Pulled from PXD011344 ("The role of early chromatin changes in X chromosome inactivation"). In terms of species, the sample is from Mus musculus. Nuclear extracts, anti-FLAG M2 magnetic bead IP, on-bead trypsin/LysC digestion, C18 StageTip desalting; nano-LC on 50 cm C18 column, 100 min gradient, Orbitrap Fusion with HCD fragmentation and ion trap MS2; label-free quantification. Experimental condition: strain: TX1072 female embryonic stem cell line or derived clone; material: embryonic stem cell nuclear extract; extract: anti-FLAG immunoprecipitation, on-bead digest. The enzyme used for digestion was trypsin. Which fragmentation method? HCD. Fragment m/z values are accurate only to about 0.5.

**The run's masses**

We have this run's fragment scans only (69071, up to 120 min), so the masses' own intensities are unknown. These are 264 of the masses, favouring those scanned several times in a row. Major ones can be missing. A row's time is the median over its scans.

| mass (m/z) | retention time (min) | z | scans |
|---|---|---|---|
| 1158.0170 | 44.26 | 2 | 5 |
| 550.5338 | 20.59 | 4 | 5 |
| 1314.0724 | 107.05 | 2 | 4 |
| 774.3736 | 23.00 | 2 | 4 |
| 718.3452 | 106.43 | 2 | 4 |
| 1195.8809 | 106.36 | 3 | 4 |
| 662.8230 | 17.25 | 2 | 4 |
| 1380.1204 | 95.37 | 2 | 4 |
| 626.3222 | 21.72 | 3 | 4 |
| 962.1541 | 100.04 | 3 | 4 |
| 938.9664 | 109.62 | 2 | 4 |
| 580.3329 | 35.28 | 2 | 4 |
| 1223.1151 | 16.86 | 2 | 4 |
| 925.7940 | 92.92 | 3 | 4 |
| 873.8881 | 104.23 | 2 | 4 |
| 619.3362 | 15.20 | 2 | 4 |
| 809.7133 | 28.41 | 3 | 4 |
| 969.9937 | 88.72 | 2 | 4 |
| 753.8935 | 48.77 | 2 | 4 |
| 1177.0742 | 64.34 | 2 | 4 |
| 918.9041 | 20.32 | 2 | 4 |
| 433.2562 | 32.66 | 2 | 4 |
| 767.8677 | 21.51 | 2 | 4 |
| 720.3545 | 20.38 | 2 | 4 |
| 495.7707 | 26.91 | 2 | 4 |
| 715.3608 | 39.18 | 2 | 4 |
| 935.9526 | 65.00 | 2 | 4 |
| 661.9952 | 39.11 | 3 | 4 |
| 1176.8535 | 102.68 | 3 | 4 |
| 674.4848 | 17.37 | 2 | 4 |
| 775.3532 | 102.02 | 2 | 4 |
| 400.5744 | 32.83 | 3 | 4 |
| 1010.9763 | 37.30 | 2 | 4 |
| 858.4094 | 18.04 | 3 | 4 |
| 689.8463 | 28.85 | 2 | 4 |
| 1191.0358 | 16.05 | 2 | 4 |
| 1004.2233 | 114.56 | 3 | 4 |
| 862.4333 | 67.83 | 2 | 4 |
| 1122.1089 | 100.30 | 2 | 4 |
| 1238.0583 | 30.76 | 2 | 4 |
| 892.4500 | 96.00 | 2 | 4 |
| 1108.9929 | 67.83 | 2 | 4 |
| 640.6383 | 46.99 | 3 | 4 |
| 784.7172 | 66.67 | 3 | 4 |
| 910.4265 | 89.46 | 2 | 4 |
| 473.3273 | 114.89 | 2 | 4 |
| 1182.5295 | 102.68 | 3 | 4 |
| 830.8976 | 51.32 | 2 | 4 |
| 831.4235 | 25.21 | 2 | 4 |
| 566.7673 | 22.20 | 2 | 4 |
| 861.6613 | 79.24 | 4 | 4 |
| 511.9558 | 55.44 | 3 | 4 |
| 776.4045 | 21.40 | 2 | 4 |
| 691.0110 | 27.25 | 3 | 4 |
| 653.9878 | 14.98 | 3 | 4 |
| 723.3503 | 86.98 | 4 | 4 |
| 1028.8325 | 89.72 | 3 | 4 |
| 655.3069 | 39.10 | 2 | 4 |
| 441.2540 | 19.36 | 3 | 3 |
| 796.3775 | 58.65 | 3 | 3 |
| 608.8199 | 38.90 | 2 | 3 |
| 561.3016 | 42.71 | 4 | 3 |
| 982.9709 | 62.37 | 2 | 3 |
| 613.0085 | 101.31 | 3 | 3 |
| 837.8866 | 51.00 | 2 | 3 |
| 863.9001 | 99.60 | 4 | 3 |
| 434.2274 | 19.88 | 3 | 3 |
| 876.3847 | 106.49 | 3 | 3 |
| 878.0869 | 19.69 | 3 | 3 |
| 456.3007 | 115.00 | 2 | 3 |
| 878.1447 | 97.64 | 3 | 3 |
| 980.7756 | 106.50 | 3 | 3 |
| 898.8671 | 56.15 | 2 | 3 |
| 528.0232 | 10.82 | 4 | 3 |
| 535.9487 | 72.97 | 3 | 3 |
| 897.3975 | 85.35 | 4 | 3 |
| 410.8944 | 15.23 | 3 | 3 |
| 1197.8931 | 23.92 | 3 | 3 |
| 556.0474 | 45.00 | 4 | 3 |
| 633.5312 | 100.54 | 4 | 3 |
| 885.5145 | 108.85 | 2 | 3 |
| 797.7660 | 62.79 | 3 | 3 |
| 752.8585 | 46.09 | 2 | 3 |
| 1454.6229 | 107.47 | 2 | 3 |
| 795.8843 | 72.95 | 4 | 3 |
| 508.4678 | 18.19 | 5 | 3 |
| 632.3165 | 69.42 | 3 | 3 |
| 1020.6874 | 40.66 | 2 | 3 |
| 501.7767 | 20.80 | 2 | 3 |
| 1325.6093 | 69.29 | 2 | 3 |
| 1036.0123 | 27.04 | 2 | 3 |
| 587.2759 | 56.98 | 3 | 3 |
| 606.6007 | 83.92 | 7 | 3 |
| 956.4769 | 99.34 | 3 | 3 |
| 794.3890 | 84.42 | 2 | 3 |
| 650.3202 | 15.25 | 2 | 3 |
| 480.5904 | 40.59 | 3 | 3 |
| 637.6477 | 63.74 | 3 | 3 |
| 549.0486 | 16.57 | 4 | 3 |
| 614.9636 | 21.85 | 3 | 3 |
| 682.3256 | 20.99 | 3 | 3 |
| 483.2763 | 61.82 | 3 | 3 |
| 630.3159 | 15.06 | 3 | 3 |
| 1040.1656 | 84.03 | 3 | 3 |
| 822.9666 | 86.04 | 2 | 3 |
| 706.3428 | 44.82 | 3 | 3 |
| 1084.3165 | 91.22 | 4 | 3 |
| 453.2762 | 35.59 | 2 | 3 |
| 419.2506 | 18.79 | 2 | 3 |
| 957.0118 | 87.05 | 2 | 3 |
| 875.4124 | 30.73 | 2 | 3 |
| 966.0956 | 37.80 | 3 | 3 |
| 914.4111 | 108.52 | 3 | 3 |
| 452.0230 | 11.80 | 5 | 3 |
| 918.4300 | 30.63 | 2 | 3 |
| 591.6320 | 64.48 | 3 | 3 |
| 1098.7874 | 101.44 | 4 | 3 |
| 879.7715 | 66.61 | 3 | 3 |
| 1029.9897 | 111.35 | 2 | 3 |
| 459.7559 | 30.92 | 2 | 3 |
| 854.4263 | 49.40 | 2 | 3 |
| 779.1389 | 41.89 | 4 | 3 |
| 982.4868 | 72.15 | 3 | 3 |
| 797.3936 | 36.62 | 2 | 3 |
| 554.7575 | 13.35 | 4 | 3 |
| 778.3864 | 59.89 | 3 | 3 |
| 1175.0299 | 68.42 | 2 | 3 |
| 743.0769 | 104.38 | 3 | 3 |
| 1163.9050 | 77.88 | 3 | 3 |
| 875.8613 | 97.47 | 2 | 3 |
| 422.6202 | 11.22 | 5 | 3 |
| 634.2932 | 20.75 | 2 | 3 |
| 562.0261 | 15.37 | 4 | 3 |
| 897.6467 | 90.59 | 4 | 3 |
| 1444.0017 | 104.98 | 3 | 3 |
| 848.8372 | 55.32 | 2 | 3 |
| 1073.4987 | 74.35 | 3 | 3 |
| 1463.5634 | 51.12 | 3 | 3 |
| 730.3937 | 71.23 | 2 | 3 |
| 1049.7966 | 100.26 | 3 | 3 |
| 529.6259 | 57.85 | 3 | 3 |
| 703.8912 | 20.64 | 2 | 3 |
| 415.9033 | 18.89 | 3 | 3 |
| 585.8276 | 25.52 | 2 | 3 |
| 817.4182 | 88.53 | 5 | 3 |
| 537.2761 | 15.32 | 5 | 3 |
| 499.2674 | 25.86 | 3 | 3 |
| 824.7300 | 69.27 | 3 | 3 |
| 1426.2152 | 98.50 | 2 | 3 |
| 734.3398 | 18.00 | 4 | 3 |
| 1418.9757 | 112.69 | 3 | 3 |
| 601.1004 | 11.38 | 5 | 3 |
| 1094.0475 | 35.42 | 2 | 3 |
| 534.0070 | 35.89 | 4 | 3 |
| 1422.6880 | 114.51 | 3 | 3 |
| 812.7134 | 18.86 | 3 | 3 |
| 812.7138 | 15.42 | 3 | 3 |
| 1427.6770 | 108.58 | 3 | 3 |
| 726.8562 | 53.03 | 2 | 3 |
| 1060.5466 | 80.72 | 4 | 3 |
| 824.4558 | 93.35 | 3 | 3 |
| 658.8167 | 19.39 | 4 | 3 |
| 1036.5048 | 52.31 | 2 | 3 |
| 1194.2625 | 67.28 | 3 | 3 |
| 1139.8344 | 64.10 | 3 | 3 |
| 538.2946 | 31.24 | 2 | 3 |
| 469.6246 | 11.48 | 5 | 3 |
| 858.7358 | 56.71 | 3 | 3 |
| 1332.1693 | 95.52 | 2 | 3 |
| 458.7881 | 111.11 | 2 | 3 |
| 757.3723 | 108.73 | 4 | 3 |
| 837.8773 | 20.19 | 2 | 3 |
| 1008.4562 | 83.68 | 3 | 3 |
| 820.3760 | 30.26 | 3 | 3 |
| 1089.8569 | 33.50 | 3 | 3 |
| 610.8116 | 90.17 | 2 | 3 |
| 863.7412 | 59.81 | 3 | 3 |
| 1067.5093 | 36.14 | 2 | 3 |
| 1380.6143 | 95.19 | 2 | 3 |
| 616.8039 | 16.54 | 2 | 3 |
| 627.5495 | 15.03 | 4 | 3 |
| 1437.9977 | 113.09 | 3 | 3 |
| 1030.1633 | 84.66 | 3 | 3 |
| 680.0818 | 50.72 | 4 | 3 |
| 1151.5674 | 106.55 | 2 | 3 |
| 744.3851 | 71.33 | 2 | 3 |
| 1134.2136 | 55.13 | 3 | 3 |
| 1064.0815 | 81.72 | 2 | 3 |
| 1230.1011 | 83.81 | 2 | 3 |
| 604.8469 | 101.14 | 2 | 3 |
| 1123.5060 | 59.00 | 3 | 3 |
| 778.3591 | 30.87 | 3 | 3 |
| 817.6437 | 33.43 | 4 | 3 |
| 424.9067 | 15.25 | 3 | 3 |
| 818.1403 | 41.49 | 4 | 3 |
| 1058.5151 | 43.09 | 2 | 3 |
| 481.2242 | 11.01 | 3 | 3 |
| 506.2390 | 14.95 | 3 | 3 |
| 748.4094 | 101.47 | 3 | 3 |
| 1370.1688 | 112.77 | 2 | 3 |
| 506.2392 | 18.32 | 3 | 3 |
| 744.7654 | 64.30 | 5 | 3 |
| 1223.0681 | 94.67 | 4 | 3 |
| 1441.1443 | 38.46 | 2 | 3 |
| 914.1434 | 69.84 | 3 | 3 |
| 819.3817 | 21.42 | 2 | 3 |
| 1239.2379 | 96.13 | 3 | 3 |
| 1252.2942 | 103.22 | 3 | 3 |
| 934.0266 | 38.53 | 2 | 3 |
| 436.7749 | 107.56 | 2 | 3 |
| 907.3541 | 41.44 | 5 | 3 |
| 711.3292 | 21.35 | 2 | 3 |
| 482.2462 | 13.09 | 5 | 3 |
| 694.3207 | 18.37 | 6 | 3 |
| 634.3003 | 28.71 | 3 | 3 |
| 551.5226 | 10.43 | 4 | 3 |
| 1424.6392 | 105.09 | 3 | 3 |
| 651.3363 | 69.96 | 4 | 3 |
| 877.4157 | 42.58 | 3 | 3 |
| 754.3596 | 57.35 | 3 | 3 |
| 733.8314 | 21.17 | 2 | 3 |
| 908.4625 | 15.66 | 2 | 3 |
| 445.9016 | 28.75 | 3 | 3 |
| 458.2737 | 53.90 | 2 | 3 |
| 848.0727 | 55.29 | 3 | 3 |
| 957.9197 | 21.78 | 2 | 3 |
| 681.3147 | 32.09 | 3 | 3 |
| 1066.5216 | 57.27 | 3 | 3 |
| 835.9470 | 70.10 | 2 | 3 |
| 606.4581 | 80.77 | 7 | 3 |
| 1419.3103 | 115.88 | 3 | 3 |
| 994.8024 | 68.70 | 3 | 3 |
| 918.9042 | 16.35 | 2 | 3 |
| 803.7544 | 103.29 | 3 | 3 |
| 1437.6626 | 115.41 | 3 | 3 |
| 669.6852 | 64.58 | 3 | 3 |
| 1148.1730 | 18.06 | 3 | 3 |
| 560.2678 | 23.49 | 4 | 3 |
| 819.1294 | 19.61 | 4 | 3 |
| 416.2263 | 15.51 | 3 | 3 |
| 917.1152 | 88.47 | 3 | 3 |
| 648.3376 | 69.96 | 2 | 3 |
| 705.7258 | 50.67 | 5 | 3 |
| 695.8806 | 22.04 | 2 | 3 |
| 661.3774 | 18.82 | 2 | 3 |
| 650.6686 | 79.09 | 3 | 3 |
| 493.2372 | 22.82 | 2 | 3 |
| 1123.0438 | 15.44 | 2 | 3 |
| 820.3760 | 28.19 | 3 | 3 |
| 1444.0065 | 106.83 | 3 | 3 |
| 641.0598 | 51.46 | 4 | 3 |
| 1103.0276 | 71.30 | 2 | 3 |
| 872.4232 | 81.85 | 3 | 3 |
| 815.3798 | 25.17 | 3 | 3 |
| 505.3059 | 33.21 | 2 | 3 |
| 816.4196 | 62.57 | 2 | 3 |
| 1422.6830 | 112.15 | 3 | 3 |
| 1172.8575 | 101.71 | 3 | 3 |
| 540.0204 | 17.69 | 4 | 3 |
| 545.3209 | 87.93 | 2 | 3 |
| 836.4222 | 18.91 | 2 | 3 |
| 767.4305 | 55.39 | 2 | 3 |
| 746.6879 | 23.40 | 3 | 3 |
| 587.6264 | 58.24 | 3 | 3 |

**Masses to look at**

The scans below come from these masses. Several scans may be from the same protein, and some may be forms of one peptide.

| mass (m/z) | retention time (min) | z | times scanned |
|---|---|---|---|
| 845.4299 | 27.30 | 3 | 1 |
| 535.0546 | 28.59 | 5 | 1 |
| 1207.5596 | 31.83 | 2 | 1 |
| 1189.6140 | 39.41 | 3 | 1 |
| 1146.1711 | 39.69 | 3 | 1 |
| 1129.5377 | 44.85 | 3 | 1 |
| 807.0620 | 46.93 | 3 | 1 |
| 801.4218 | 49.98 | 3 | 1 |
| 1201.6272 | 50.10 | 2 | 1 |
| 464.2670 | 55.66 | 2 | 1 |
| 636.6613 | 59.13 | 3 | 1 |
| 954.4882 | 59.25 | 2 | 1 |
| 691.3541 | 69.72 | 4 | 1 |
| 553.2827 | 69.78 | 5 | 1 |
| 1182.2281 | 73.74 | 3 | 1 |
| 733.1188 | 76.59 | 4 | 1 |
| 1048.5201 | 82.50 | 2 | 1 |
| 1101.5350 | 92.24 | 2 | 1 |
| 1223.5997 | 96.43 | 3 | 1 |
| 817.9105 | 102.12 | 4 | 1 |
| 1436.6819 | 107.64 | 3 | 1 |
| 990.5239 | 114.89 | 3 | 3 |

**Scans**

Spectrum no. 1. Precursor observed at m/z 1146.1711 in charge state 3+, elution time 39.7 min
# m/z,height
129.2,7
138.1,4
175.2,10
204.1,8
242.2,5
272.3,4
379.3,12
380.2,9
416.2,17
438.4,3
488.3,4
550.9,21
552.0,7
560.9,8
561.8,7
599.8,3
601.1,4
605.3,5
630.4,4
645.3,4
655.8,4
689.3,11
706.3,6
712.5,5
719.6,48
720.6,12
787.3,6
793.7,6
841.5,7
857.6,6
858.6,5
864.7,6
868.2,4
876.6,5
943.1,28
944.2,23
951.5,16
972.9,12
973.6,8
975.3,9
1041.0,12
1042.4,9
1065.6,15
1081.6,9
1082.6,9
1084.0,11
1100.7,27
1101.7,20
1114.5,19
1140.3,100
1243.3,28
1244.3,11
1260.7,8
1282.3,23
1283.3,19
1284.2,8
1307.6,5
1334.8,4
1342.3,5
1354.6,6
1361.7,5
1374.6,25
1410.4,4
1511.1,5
Peptide call: RGSDASDFDLLETQSACSDTSESSAAGGQGSSRR at M+1 (confidence 55%)
Fragment ions: 129.2 = a_1; 175.2 = y_1; 416.2 = b_4; 438.4 = y_9 2+; 488.3 = y_4-NH3; 560.9 = y_12 2+; 689.3 = b_7; 719.6 = y_15 2+; 787.3 = y_8-NH3; 857.6 = y_9-H2O; 951.5 = b_9; 1065.6 = y_22 2+; 1140.3 = precursor-H2O 3+; 1243.3 = y_25 2+; 1307.6 = b_26-H2O 2+

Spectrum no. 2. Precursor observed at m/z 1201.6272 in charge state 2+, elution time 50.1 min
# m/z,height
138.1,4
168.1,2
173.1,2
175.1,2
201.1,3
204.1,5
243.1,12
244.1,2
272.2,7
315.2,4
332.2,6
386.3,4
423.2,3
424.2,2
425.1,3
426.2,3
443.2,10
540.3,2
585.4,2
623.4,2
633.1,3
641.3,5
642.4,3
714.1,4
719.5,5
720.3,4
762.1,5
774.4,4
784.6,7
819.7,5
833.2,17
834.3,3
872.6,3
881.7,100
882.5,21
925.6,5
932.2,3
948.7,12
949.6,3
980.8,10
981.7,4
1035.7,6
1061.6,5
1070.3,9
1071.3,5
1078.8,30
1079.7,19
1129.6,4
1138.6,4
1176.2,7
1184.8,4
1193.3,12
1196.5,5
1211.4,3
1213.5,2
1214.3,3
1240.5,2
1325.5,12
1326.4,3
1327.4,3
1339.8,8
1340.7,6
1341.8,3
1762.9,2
Peptide call: SLNQPTPPPMPILSQSEAKNPR (confidence 99%)
Fragment ions: 173.1 = a_2; 175.1 = y_1; 201.1 = b_2; 272.2 = y_2; 315.2 = b_3; 386.3 = y_3; 425.1 = b_4-H2O; 426.2 = b_4-NH3; 443.2 = b_4; 540.3 = b_5; 585.4 = y_5; 623.4 = b_6-H2O; 641.3 = b_6; 833.2 = y_15 2+; 881.7 = y_16 2+; 980.8 = y_18 2+; 1129.6 = y_10; 1339.8 = y_12; 1340.7 = y_12 13C

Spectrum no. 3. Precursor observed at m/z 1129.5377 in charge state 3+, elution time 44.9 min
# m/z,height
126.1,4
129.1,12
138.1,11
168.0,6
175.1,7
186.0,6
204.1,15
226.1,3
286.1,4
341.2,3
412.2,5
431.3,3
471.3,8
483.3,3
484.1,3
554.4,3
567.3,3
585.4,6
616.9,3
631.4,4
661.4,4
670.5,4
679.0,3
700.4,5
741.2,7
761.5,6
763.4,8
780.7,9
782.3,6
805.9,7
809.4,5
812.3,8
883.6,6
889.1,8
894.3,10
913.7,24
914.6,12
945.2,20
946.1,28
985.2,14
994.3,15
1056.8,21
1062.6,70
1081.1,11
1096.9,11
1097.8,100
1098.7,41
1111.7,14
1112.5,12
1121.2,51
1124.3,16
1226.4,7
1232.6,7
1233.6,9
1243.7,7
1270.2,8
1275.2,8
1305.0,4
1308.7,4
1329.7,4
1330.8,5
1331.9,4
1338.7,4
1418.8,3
Peptide call: unidentified

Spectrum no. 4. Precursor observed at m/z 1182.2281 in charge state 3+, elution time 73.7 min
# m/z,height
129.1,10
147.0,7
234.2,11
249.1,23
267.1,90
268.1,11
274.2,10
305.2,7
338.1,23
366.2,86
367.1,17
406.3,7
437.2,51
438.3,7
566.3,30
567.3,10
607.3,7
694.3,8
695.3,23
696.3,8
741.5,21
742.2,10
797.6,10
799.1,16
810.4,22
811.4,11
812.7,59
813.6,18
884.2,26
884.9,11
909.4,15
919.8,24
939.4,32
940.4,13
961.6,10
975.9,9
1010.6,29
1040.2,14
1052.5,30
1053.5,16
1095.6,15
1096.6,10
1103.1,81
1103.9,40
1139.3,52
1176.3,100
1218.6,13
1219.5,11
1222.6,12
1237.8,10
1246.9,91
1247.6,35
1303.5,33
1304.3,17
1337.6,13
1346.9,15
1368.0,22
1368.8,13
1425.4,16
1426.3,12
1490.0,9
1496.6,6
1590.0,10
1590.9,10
Peptide call: (carb)-SHVAEEDELGLDQQLAGLDLTSRDSQSGGSTASK (confidence 45%)
Fragment ions: 129.1 = y_1-H2O; 147.0 = y_1; 234.2 = y_2; 305.2 = y_3; 607.3 = y_7; 694.3 = y_8; 741.5 = y_15 2+; 799.1 = y_16 2+; 812.7 = y_24 3+; 884.2 = y_18 2+; 909.4 = y_10; 919.8 = y_19 2+; 975.9 = y_20 2+; 1040.2 = y_21 2+; 1139.3 = b_21 2+ or y_33 3+; 1176.3 = precursor-H2O 3+; 1218.6 = y_24 2+; 1237.8 = y_25-H2O 2+; 1246.9 = y_25 2+; 1303.5 = y_26 2+; 1368.0 = y_27 2+; 1425.4 = y_28 2+; 1490.0 = y_29 2+; 1590.0 = y_31 2+

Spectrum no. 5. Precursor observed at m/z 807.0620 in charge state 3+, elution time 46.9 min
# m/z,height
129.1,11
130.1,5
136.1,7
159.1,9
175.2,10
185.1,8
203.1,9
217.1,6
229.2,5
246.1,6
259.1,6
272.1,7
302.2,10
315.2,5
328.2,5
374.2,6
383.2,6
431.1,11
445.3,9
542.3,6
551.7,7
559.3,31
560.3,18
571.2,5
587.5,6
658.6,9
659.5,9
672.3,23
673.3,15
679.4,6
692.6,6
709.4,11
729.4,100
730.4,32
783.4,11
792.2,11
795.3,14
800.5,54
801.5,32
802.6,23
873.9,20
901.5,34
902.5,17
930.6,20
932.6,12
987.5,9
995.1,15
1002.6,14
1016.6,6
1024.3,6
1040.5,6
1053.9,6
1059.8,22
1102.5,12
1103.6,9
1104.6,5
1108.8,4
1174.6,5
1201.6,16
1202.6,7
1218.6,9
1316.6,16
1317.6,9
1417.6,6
Peptide call: SDVEELASRDVDTTTAGINAQAR (confidence 99%)
Fragment ions: 175.2 = y_1; 185.1 = b_2-H2O; 203.1 = b_2; 229.2 = y_2-NH3; 246.1 = y_2; 302.2 = b_3; 374.2 = y_3; 431.1 = b_4; 445.3 = y_4; 559.3 = y_5; 672.3 = y_6; 709.4 = b_13 2+; 729.4 = y_7; 730.4 = y_7 13C; 783.4 = y_8-NH3; 795.3 = y_15 2+; 800.5 = y_8; 801.5 = y_8 13C; 873.9 = y_17 2+; 901.5 = y_9; 902.5 = y_9 13C; 930.6 = y_18 2+; 987.5 = b_9; 995.1 = y_19 2+; 1002.6 = y_10; 1059.8 = y_20 2+; 1102.5 = b_10; 1201.6 = b_11; 1202.6 = b_11 13C; 1218.6 = y_12; 1316.6 = b_12; 1417.6 = b_13

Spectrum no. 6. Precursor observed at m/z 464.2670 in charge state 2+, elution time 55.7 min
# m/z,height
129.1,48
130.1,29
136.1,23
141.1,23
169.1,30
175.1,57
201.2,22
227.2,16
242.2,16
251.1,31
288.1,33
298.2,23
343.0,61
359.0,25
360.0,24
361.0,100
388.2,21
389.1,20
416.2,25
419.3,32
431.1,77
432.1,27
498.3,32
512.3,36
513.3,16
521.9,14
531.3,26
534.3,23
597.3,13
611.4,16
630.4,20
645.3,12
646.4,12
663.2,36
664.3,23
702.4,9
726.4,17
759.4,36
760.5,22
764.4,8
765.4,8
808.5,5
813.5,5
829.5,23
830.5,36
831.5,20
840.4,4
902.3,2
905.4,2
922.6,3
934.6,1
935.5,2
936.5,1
Peptide call: PAEVDKIR (confidence 99%)
Fragment ions: 141.1 = a_2; 169.1 = b_2; 175.1 = y_1; 288.1 = y_2; 298.2 = b_3; 416.2 = y_3; 512.3 = b_5; 531.3 = y_4; 630.4 = y_5; 759.4 = y_6; 760.5 = y_6 13C; 813.5 = y_7-NH3; 830.5 = y_7; 831.5 = y_7 13C

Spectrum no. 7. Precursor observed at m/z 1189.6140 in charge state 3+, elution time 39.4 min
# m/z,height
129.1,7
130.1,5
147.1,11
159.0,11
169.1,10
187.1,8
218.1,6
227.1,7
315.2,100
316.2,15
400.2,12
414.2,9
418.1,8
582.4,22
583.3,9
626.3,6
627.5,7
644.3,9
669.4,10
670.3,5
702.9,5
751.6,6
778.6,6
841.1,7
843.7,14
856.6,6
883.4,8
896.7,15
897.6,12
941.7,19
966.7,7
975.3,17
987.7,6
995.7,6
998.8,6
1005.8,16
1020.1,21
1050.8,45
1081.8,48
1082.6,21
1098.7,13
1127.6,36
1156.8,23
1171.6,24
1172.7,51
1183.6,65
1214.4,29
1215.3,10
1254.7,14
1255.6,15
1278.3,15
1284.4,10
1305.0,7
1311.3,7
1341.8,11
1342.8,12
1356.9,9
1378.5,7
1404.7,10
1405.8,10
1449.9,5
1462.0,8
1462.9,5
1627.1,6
Peptide call: SVSGSPEPAAKKPPAPPSPVQSQSPSTNWSPAVPAK at M+1 (confidence 80%)
Fragment ions: 129.1 = y_1-H2O; 147.1 = y_1; 159.0 = imm. W; 169.1 = b_2-H2O; 187.1 = b_2; 218.1 = y_2; 315.2 = y_3; 400.2 = b_5-H2O; 414.2 = y_4; 418.1 = b_5; 582.4 = y_6; 583.3 = y_6 13C; 626.3 = b_7-H2O; 644.3 = b_7; 669.4 = y_7; 670.3 = y_7 13C; 702.9 = b_15 2+; 751.6 = b_16 2+; 843.7 = b_18 2+; 883.4 = b_10; 941.7 = b_20 2+; 966.7 = b_29 3+; 975.3 = y_29 3+; 995.7 = b_30 3+; 1005.8 = b_21 2+; 1081.8 = y_21 2+; 1127.6 = y_34 3+; 1156.8 = b_24 2+ or y_23-H2O 2+; 1183.6 = precursor-H2O 3+; 1214.4 = y_24 2+; 1254.7 = y_12; 1278.3 = y_25 2+; 1341.8 = y_13; 1404.7 = b_15; 1405.8 = b_15 13C; 1462.0 = y_29 2+

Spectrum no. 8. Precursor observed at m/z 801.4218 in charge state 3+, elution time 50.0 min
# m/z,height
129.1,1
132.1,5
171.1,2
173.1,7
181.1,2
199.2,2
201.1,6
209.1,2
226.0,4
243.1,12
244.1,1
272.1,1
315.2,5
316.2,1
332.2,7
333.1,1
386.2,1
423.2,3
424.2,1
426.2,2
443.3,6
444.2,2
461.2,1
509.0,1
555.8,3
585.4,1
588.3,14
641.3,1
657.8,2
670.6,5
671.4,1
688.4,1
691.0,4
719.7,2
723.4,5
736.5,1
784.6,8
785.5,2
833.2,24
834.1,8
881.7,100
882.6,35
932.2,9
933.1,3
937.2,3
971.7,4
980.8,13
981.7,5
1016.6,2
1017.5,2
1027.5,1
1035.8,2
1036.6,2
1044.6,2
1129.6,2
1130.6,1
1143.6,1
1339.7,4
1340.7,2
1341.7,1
Same neutral mass as scan 2, in a different charge state and at about the same time. Recurring here: scan 2's b_2, b_3, b_4, b_6, y_12, y_15 2+, y_16 2+ and y_18 2+.
Peptide call: SLNQPTPPPMPILSQSEAKNPR (confidence 99%)
Fragment ions: 173.1 = a_2; 201.1 = b_2; 315.2 = b_3; 426.2 = b_4-NH3; 443.3 = b_4; 444.2 = b_4 13C; 555.8 = y_15 3+; 588.3 = y_16 3+; 641.3 = b_6; 670.6 = y_12 2+; 784.6 = y_14 2+; 833.2 = y_15 2+; 881.7 = y_16 2+; 932.2 = y_17 2+; 971.7 = y_18-H2O 2+; 980.8 = y_18 2+; 1016.6 = y_9; 1017.5 = y_9 13C; 1339.7 = y_12; 1340.7 = y_12 13C

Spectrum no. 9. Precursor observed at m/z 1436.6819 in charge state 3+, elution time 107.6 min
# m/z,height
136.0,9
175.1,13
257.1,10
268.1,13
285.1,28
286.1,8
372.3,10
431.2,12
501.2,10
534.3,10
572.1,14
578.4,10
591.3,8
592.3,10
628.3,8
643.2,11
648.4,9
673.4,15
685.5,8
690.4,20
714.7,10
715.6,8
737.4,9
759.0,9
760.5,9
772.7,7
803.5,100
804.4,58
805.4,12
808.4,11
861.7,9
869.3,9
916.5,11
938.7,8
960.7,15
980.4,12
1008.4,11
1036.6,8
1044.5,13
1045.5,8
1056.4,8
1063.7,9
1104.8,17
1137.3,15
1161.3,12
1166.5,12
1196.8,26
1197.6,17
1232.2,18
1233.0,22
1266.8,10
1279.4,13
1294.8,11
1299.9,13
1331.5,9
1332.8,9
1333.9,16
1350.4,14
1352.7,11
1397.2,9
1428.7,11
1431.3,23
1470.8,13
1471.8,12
Peptide call: FHSTYEELTGWLREAEEELAASGGQSPTGEQIPQFQQR at M+1 (confidence 25%)
Fragment ions: 136.0 = imm. Y; 175.1 = y_1; 257.1 = a_2; 285.1 = b_2; 372.3 = b_3; 431.2 = y_3; 578.4 = y_4; 803.5 = y_6; 804.4 = y_6 13C; 916.5 = y_7; 960.7 = b_26 3+; 1044.5 = y_8; 1045.5 = y_8 13C; 1104.8 = b_18 2+; 1161.3 = b_19 2+; 1196.8 = b_20 2+; 1232.2 = b_21 2+; 1266.8 = b_22-H2O 2+; 1331.5 = y_11; 1332.8 = b_24 2+; 1428.7 = y_12; 1431.3 = b_26-H2O 2+

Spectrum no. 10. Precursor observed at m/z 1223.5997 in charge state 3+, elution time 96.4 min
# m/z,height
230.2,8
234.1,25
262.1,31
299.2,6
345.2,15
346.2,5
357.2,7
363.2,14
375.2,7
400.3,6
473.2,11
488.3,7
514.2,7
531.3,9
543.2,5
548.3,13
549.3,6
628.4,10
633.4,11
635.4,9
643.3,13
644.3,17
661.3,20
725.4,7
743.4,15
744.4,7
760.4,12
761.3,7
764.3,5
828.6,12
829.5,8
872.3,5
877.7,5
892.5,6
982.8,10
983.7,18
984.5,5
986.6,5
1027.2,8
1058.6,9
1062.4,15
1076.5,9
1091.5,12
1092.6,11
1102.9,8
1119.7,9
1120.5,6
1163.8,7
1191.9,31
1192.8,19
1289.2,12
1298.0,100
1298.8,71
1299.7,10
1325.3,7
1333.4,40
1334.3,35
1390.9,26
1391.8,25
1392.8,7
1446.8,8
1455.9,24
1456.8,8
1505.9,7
Peptide call: NFTQGLVEDAPDGSDASPLVHQAEVAQQEFLEVK (confidence 99%)
Fragment ions: 234.1 = a_2; 262.1 = b_2; 345.2 = b_3-H2O; 357.2 = y_3-H2O; 363.2 = b_3; 375.2 = y_3; 473.2 = b_4-H2O; 488.3 = y_4; 531.3 = b_5-NH3; 548.3 = b_5; 549.3 = b_5 13C; 633.4 = a_6; 635.4 = y_5; 643.3 = b_6-H2O; 644.3 = b_6-NH3 or b_12 2+; 661.3 = b_6; 743.4 = b_7-NH3; 744.4 = b_7-NH3 13C; 760.4 = b_7; 761.3 = b_7 13C; 764.3 = y_6; 828.6 = y_14 2+; 892.5 = y_7; 982.8 = y_17 2+; 986.6 = b_9-H2O; 1062.4 = y_19 2+; 1076.5 = b_21 2+; 1091.5 = y_9; 1092.6 = y_9 13C; 1102.9 = y_31 3+; 1119.7 = y_20 2+; 1191.9 = y_22 2+; 1298.0 = y_24 2+; 1325.3 = b_26 2+; 1333.4 = y_25 2+; 1390.9 = y_26 2+

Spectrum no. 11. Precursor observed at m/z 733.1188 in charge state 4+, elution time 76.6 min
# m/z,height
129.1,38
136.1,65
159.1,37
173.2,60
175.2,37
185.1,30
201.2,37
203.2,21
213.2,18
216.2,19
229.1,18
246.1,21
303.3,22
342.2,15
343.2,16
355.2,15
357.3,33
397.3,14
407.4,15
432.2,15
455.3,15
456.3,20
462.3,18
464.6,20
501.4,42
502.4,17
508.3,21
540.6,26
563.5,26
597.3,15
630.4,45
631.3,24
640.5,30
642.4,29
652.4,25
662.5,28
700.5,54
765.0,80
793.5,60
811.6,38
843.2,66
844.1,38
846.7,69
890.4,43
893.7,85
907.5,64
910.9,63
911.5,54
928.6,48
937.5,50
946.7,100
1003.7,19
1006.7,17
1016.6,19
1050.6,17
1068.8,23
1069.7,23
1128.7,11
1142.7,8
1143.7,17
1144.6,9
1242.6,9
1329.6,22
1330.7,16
Peptide call: SVRLPFLDSQTGVAQSNCYIWMEKR at M+1 (confidence 99%)
Fragment ions: 136.1 = imm. Y; 159.1 = imm. W; 175.2 = y_1; 229.1 = b_4 2+; 303.3 = y_2; 343.2 = b_3; 407.4 = b_7 2+; 432.2 = y_3; 456.3 = b_4; 508.3 = b_9 2+; 563.5 = y_4; 642.4 = b_12-H2O 2+; 700.5 = b_6; 765.0 = y_12 2+; 843.2 = y_14 2+; 893.7 = y_15 2+; 911.5 = b_8-NH3; 928.6 = b_8; 1128.7 = y_8; 1143.7 = b_10; 1144.6 = b_10 13C; 1242.6 = y_9; 1329.6 = y_10; 1330.7 = y_10 13C

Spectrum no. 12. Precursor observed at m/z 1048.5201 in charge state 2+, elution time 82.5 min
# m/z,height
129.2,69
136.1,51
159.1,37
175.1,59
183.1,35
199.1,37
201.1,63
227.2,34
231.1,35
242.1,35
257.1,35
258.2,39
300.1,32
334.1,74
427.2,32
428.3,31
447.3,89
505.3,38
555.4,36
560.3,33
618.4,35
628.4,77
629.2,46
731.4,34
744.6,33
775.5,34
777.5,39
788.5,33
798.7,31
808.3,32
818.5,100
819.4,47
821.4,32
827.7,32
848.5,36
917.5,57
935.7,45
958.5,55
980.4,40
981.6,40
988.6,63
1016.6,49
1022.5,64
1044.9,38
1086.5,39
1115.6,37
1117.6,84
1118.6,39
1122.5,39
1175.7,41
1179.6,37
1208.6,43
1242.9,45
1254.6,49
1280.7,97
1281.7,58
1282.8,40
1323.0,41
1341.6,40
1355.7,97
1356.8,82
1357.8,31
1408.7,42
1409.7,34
Peptide call: TECLIQQYEAVSLLNSER (confidence 99%)
Fragment ions: 136.1 = imm. Y; 175.1 = y_1; 231.1 = b_2; 334.1 = b_3; 447.3 = b_4; 505.3 = y_4; 560.3 = b_5; 618.4 = y_5; 731.4 = y_6; 818.5 = y_7; 819.4 = y_7 13C; 917.5 = y_8; 988.6 = y_9; 1117.6 = y_10; 1118.6 = y_10 13C; 1179.6 = b_10; 1280.7 = y_11; 1281.7 = y_11 13C; 1408.7 = y_12; 1409.7 = y_12 13C

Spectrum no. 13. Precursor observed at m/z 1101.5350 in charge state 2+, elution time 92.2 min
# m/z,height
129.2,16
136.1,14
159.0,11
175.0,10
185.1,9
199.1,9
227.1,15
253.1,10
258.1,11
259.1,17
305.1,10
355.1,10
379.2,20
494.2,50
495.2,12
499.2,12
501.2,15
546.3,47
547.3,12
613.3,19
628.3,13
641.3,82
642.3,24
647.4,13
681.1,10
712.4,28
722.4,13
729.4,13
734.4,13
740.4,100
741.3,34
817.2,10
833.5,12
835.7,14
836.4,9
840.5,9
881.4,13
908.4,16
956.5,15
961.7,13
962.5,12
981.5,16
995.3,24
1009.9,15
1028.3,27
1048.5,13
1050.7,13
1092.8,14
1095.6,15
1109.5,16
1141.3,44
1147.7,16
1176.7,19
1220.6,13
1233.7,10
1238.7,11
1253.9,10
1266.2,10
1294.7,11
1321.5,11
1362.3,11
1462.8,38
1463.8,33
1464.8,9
Peptide call: (ac)-AQHDFVPAWLNFSTPQSSK (confidence 99%)
Fragment ions: 129.2 = y_1-H2O; 159.0 = imm. W; 379.2 = b_3; 494.2 = b_4; 495.2 = b_4 13C; 546.3 = y_5; 547.3 = y_5 13C; 613.3 = a_5; 641.3 = b_5; 642.3 = b_5 13C; 647.4 = y_6; 712.4 = a_6; 722.4 = b_6-H2O; 734.4 = y_7; 740.4 = b_6; 741.3 = b_6 13C; 881.4 = y_8; 908.4 = b_8; 1092.8 = precursor-H2O 2+; 1294.7 = y_11; 1462.8 = y_13; 1463.8 = y_13 13C

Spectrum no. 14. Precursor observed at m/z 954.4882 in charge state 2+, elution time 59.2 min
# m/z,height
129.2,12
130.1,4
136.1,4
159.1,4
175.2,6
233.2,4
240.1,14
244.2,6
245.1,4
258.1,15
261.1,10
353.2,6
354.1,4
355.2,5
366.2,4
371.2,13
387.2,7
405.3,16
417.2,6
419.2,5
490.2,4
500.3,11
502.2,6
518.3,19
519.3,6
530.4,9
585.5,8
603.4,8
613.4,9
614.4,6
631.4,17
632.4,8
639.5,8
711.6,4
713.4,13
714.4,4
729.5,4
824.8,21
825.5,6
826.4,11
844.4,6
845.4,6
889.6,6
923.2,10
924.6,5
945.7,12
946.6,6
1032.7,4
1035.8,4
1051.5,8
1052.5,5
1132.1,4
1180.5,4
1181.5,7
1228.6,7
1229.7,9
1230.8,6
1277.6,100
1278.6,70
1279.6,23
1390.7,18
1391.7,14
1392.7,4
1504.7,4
Peptide call: EKFILPEGASQGMTPFR (confidence 99%)
Fragment ions: 175.2 = y_1; 240.1 = b_2-H2O; 258.1 = b_2; 387.2 = b_3-H2O; 405.3 = b_3; 419.2 = y_3; 500.3 = b_4-H2O; 502.2 = y_4-H2O; 518.3 = b_4; 519.3 = b_4 13C; 603.4 = a_5; 613.4 = b_5-H2O; 631.4 = b_5; 632.4 = b_5 13C; 639.5 = y_12 2+; 826.4 = y_15 2+; 945.7 = precursor-H2O 2+; 1051.5 = y_10; 1052.5 = y_10 13C; 1180.5 = y_11; 1229.7 = a_12; 1277.6 = y_12; 1278.6 = y_12 13C; 1390.7 = y_13; 1391.7 = y_13 13C

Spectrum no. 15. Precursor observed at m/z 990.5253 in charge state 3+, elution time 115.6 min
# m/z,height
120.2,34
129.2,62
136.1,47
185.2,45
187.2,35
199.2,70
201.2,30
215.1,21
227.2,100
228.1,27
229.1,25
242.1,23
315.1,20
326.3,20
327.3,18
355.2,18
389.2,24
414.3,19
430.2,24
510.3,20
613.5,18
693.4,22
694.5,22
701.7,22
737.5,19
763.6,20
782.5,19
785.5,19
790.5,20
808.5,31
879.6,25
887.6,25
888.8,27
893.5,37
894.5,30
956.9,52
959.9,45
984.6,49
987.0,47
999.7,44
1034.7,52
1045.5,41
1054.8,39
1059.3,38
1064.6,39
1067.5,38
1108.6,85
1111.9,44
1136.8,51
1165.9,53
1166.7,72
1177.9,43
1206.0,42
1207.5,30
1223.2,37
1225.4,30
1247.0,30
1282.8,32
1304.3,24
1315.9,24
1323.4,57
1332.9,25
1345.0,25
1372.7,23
Peptide call: no reliable match

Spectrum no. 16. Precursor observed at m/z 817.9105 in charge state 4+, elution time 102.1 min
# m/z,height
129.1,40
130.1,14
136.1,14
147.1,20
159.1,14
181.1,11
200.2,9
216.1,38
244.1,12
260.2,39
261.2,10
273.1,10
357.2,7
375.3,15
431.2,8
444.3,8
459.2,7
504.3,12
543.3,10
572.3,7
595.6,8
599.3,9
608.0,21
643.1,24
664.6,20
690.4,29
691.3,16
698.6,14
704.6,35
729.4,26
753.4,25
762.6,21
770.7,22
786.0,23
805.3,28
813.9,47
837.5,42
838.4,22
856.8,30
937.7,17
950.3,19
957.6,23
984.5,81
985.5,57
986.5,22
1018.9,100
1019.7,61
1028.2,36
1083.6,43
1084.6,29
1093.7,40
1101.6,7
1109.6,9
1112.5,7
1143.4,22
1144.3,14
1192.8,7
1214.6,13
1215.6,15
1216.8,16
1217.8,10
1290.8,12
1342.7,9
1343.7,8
Peptide call: SQGADKDLAAKEIQDKLDQMVFFWEDIK (confidence 99%)
Fragment ions: 129.1 = y_1-H2O; 147.1 = y_1; 159.1 = imm. W; 216.1 = b_2; 260.2 = y_2; 273.1 = b_3; 357.2 = y_3-H2O; 375.3 = y_3; 459.2 = b_5; 504.3 = y_4; 543.3 = b_11 2+; 608.0 = b_12 2+ or y_9 2+; 664.6 = b_13 2+; 690.4 = y_5; 691.3 = y_5 13C; 762.6 = b_21 3+; 786.0 = b_15 2+ or y_12 2+; 837.5 = y_6; 838.4 = y_6 13C; 856.8 = y_21 3+; 937.7 = y_23 3+; 957.6 = b_10; 984.5 = y_7; 985.5 = y_7 13C; 1018.9 = y_26 3+; 1028.2 = y_16 2+ or b_19 2+; 1083.6 = y_8; 1084.6 = y_8 13C; 1093.7 = b_20 2+; 1143.4 = b_21 2+; 1214.6 = y_9; 1216.8 = b_22 2+; 1342.7 = y_10; 1343.7 = y_10 13C

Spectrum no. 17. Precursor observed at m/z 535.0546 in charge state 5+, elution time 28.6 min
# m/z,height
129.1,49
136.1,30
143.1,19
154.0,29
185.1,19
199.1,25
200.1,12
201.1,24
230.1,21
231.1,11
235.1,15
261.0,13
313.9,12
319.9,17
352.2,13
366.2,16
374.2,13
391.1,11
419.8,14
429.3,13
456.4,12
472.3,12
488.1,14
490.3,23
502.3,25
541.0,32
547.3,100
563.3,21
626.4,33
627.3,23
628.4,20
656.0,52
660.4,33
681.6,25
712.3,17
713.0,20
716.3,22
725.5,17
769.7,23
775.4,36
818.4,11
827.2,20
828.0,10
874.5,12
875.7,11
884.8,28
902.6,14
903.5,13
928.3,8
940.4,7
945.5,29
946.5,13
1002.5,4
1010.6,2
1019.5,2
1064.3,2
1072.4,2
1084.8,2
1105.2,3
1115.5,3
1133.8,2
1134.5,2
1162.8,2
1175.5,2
Peptide call: KETESEAEDDNLDDLERHLREK (confidence 99%)
Fragment ions: 129.1 = y_1-H2O; 230.1 = a_2; 419.8 = y_6 2+; 488.1 = b_4; 541.0 = y_8 2+; 547.3 = a_5; 656.0 = y_10 2+; 681.6 = b_12 2+; 712.3 = y_11 2+; 769.7 = y_12 2+; 775.4 = b_7; 827.2 = y_13 2+; 884.8 = y_14 2+; 1002.5 = b_9-NH3; 1019.5 = b_9; 1064.3 = b_18 2+; 1134.5 = b_10

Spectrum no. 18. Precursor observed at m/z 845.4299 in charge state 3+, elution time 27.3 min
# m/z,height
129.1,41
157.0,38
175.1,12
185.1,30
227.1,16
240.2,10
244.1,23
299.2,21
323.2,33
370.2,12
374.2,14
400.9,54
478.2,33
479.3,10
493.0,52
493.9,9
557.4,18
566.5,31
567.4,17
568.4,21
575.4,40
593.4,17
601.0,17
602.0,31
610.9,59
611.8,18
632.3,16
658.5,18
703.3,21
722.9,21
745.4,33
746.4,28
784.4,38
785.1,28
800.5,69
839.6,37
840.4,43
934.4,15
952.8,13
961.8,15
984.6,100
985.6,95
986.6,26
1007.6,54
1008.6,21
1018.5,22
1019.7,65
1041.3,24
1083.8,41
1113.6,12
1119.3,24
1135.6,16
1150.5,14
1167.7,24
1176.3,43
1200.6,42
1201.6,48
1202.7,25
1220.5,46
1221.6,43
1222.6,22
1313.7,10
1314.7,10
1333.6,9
Peptide call: KQASQTRGQQSAEEDNFKKPTR (confidence 90%) / SRPYSAGTNGTGAISEPSPPKPSFK at M+1 (confidence 5%)
The evidence is split between these peptides.
Fragment ions (first sequence): 129.1 = b_2 2+; 157.0 = y_1-H2O; 175.1 = y_1; 240.2 = b_2-NH3; 400.9 = b_7 2+ or b_11 3+; 557.4 = b_10 2+; 601.0 = b_11 2+; 632.3 = y_10 2+; 800.5 = b_7; 1113.6 = b_10; 1200.6 = b_11

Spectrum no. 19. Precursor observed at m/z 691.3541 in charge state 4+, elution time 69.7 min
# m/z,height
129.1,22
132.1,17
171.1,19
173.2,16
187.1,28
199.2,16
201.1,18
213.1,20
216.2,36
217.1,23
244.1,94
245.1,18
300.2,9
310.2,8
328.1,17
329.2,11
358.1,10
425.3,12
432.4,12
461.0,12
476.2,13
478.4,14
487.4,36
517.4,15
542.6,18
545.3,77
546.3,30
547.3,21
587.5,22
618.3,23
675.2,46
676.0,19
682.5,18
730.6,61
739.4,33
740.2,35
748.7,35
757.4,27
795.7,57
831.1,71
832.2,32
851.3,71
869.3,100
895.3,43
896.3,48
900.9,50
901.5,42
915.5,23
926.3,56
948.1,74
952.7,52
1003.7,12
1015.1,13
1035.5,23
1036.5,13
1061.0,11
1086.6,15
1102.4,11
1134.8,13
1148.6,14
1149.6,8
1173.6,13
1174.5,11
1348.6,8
Peptide call: FRGALPDDTEALQSLIDTHKEFMK (confidence 99%)
Fragment ions: 129.1 = y_1-H2O; 213.1 = y_3 2+; 425.3 = y_3; 432.4 = b_4; 461.0 = y_7 2+; 487.4 = b_9 2+; 517.4 = a_5; 545.3 = b_5; 546.3 = b_5 13C; 587.5 = b_11 2+; 675.2 = y_11 2+; 682.5 = y_5; 740.2 = y_19 3+; 757.4 = b_7; 795.7 = y_13 2+; 831.1 = y_14 2+; 895.3 = y_15 2+; 1003.7 = y_17 2+; 1035.5 = y_8; 1036.5 = y_8 13C; 1061.0 = y_18 2+; 1102.4 = b_10; 1148.6 = y_9; 1149.6 = y_9 13C; 1173.6 = b_11; 1174.5 = b_11 13C; 1348.6 = y_11

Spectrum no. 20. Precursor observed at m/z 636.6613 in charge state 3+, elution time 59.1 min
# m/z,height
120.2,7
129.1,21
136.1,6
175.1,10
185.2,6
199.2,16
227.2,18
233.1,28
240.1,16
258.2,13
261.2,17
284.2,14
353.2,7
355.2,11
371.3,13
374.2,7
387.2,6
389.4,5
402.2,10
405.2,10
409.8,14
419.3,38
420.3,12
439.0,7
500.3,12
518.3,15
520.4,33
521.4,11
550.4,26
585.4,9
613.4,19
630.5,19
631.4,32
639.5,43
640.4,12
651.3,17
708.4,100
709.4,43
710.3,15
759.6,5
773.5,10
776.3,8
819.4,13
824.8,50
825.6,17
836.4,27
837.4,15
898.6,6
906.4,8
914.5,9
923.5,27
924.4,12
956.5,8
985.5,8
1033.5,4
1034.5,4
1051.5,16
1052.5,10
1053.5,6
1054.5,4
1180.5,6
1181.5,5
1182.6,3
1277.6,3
Same neutral mass as scan 14, at another charge and at about the same time. Shared peaks include scan 14's b_4, b_5, y_1, y_3, y_10, y_11, y_12 and y_12 2+.
Peptide call: EKFILPEGASQGMTPFR (confidence 99%)
Fragment ions: 120.2 = imm. F; 175.1 = y_1; 240.1 = b_2-H2O; 258.2 = b_2; 387.2 = b_3-H2O; 402.2 = y_3-NH3; 405.2 = b_3; 419.3 = y_3; 420.3 = y_3 13C; 500.3 = b_4-H2O; 518.3 = b_4; 520.4 = y_4; 521.4 = y_4 13C; 613.4 = b_5-H2O; 631.4 = b_5; 639.5 = y_12 2+; 651.3 = y_5; 708.4 = y_6; 709.4 = y_6 13C; 819.4 = y_7-NH3; 836.4 = y_7; 837.4 = y_7 13C; 906.4 = y_8-NH3; 914.5 = b_8; 923.5 = y_8; 924.4 = y_8 13C; 985.5 = b_9; 1033.5 = y_10-H2O; 1034.5 = y_10-NH3; 1051.5 = y_10; 1052.5 = y_10 13C; 1180.5 = y_11; 1181.5 = y_11 13C; 1277.6 = y_12

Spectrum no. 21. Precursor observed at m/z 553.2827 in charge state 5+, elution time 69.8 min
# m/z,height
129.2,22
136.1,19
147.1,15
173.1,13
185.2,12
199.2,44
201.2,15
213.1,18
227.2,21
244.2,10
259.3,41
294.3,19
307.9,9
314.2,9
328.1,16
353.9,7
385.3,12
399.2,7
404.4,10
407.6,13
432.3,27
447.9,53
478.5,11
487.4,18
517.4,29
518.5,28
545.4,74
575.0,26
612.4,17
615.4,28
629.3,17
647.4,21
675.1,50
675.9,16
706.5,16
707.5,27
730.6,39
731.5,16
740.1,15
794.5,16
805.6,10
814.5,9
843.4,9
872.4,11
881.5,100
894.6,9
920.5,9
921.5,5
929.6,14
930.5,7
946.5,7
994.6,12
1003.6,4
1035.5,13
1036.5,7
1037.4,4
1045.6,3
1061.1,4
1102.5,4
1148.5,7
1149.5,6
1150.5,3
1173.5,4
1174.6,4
Same neutral mass as scan 19, in a different charge state and at about the same time. Recurring here: that scan's b_10, b_11, y_3 2+, y_8, y_9, y_11 2+, y_17 2+ and y_18 2+.
Peptide call: FRGALPDDTEALQSLIDTHKEFMK (confidence 99%)
Fragment ions: 147.1 = y_1; 213.1 = y_3 2+; 432.3 = b_4; 487.4 = b_9 2+; 545.4 = b_5; 575.0 = y_9 2+; 675.1 = y_11 2+; 872.4 = b_8; 920.5 = y_7; 921.5 = y_7 13C; 946.5 = y_16 2+; 994.6 = y_17-H2O 2+; 1003.6 = y_17 2+; 1035.5 = y_8; 1036.5 = y_8 13C; 1061.1 = y_18 2+; 1102.5 = b_10; 1148.5 = y_9; 1149.5 = y_9 13C; 1173.5 = b_11; 1174.6 = b_11 13C

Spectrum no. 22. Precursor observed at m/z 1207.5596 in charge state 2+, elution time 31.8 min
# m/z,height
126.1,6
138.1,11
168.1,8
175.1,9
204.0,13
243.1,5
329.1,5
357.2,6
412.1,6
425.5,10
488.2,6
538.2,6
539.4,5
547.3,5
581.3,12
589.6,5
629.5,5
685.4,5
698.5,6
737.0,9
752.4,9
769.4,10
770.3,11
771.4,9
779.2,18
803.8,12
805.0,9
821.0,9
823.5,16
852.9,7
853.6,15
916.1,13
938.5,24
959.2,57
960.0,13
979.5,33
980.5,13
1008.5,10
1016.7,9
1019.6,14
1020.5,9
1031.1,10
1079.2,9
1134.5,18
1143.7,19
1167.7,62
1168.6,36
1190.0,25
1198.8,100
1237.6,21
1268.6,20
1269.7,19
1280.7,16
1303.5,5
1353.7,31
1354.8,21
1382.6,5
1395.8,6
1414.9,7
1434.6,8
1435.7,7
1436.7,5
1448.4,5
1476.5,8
Relative to scan 17, the neutral mass is about 257.13 Da lighter. Shared peaks include that scan's b_4 and b_10. Moved by the same mass, divided by the ion's charge: scan 17's y_13 2+ to 698.5 (y_11 2+ here).
Peptide call: KETESEAEDDNLDDLERHLR (confidence 99%)
Fragment ions: 175.1 = y_1; 425.5 = y_3; 488.2 = b_4; 547.3 = a_5; 581.3 = y_4; 698.5 = y_11 2+; 823.5 = y_6; 852.9 = b_15 2+; 938.5 = y_7; 1019.6 = y_17-H2O 2+ or b_9; 1079.2 = y_18 2+; 1134.5 = b_10; 1143.7 = y_19 2+; 1198.8 = precursor-H2O 2+; 1280.7 = y_10; 1395.8 = y_11; 1476.5 = b_13

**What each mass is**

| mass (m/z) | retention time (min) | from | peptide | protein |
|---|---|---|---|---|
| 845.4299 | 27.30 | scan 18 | KQASQTRGQQSAEEDNFKKPTR | Morf4l2 |
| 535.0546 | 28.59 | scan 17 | KETESEAEDDNLDDLERHLREK | Srrm1 |
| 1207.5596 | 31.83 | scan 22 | KETESEAEDDNLDDLERHLR | Srrm1 |
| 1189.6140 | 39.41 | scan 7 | SVSGSPEPAAKKPPAPPSPVQSQSPSTNWSPAVPAK at M+1 (uncertain) | Srrm1, if the peptide is right |
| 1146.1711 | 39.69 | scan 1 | RGSDASDFDLLETQSACSDTSESSAAGGQGSSRR at M+1 (uncertain) | Macf1, if the peptide is right |
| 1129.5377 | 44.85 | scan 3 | not assigned | - |
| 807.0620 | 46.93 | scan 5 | SDVEELASRDVDTTTAGINAQAR | Radil |
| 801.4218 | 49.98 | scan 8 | SLNQPTPPPMPILSQSEAKNPR | Macf1 |
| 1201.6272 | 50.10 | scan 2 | SLNQPTPPPMPILSQSEAKNPR | Macf1 |
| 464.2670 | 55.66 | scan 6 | PAEVDKIR | Macf1 |
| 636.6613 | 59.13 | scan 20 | EKFILPEGASQGMTPFR | Macf1 |
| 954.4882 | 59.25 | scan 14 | EKFILPEGASQGMTPFR | Macf1 |
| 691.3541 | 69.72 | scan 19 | FRGALPDDTEALQSLIDTHKEFMK | Macf1 |
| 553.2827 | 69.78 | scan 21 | FRGALPDDTEALQSLIDTHKEFMK | Macf1 |
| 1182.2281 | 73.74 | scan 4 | (carb)-SHVAEEDELGLDQQLAGLDLTSRDSQSGGSTASK (only a guess) | D1Pas1, if the peptide is right |
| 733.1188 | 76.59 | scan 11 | SVRLPFLDSQTGVAQSNCYIWMEKR at M+1 | Dpf2 |
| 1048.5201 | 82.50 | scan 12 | TECLIQQYEAVSLLNSER | Macf1 |
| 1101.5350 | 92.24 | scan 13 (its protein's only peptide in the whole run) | (ac)-AQHDFVPAWLNFSTPQSSK | Gpbp1l1 (rests on one peptide) |
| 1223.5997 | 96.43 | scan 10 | NFTQGLVEDAPDGSDASPLVHQAEVAQQEFLEVK | Macf1 |
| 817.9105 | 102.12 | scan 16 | SQGADKDLAAKEIQDKLDQMVFFWEDIK | Macf1 |
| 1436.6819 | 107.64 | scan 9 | FHSTYEELTGWLREAEEELAASGGQSPTGEQIPQFQQR at M+1 (only a guess) | Macf1, if the peptide is right |
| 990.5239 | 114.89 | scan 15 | not assigned | - |

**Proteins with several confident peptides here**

- Scans 2, 6, 8, 10, 12, 14, 16, 19, 20 and 21: 7 peptides of Microtubule-actin cross-linking factor 1, isoforms 1/2/3/4 (Macf1, Q9QXZ0). These scans cover residues 5035-5068, 5713-5730, 5877-5884, 5918-5945, 6750-6773, 6923-6944 and 7166-7182 of its 7354 residues. Scans 1 and 9 may belong here too.
- Scans 17 and 22: 2 peptides of Serine/arginine repetitive matrix protein 1 (Srrm1, Q52KI8). These scans cover residues 911-932 of its 946 residues. Scan 7 may belong here too.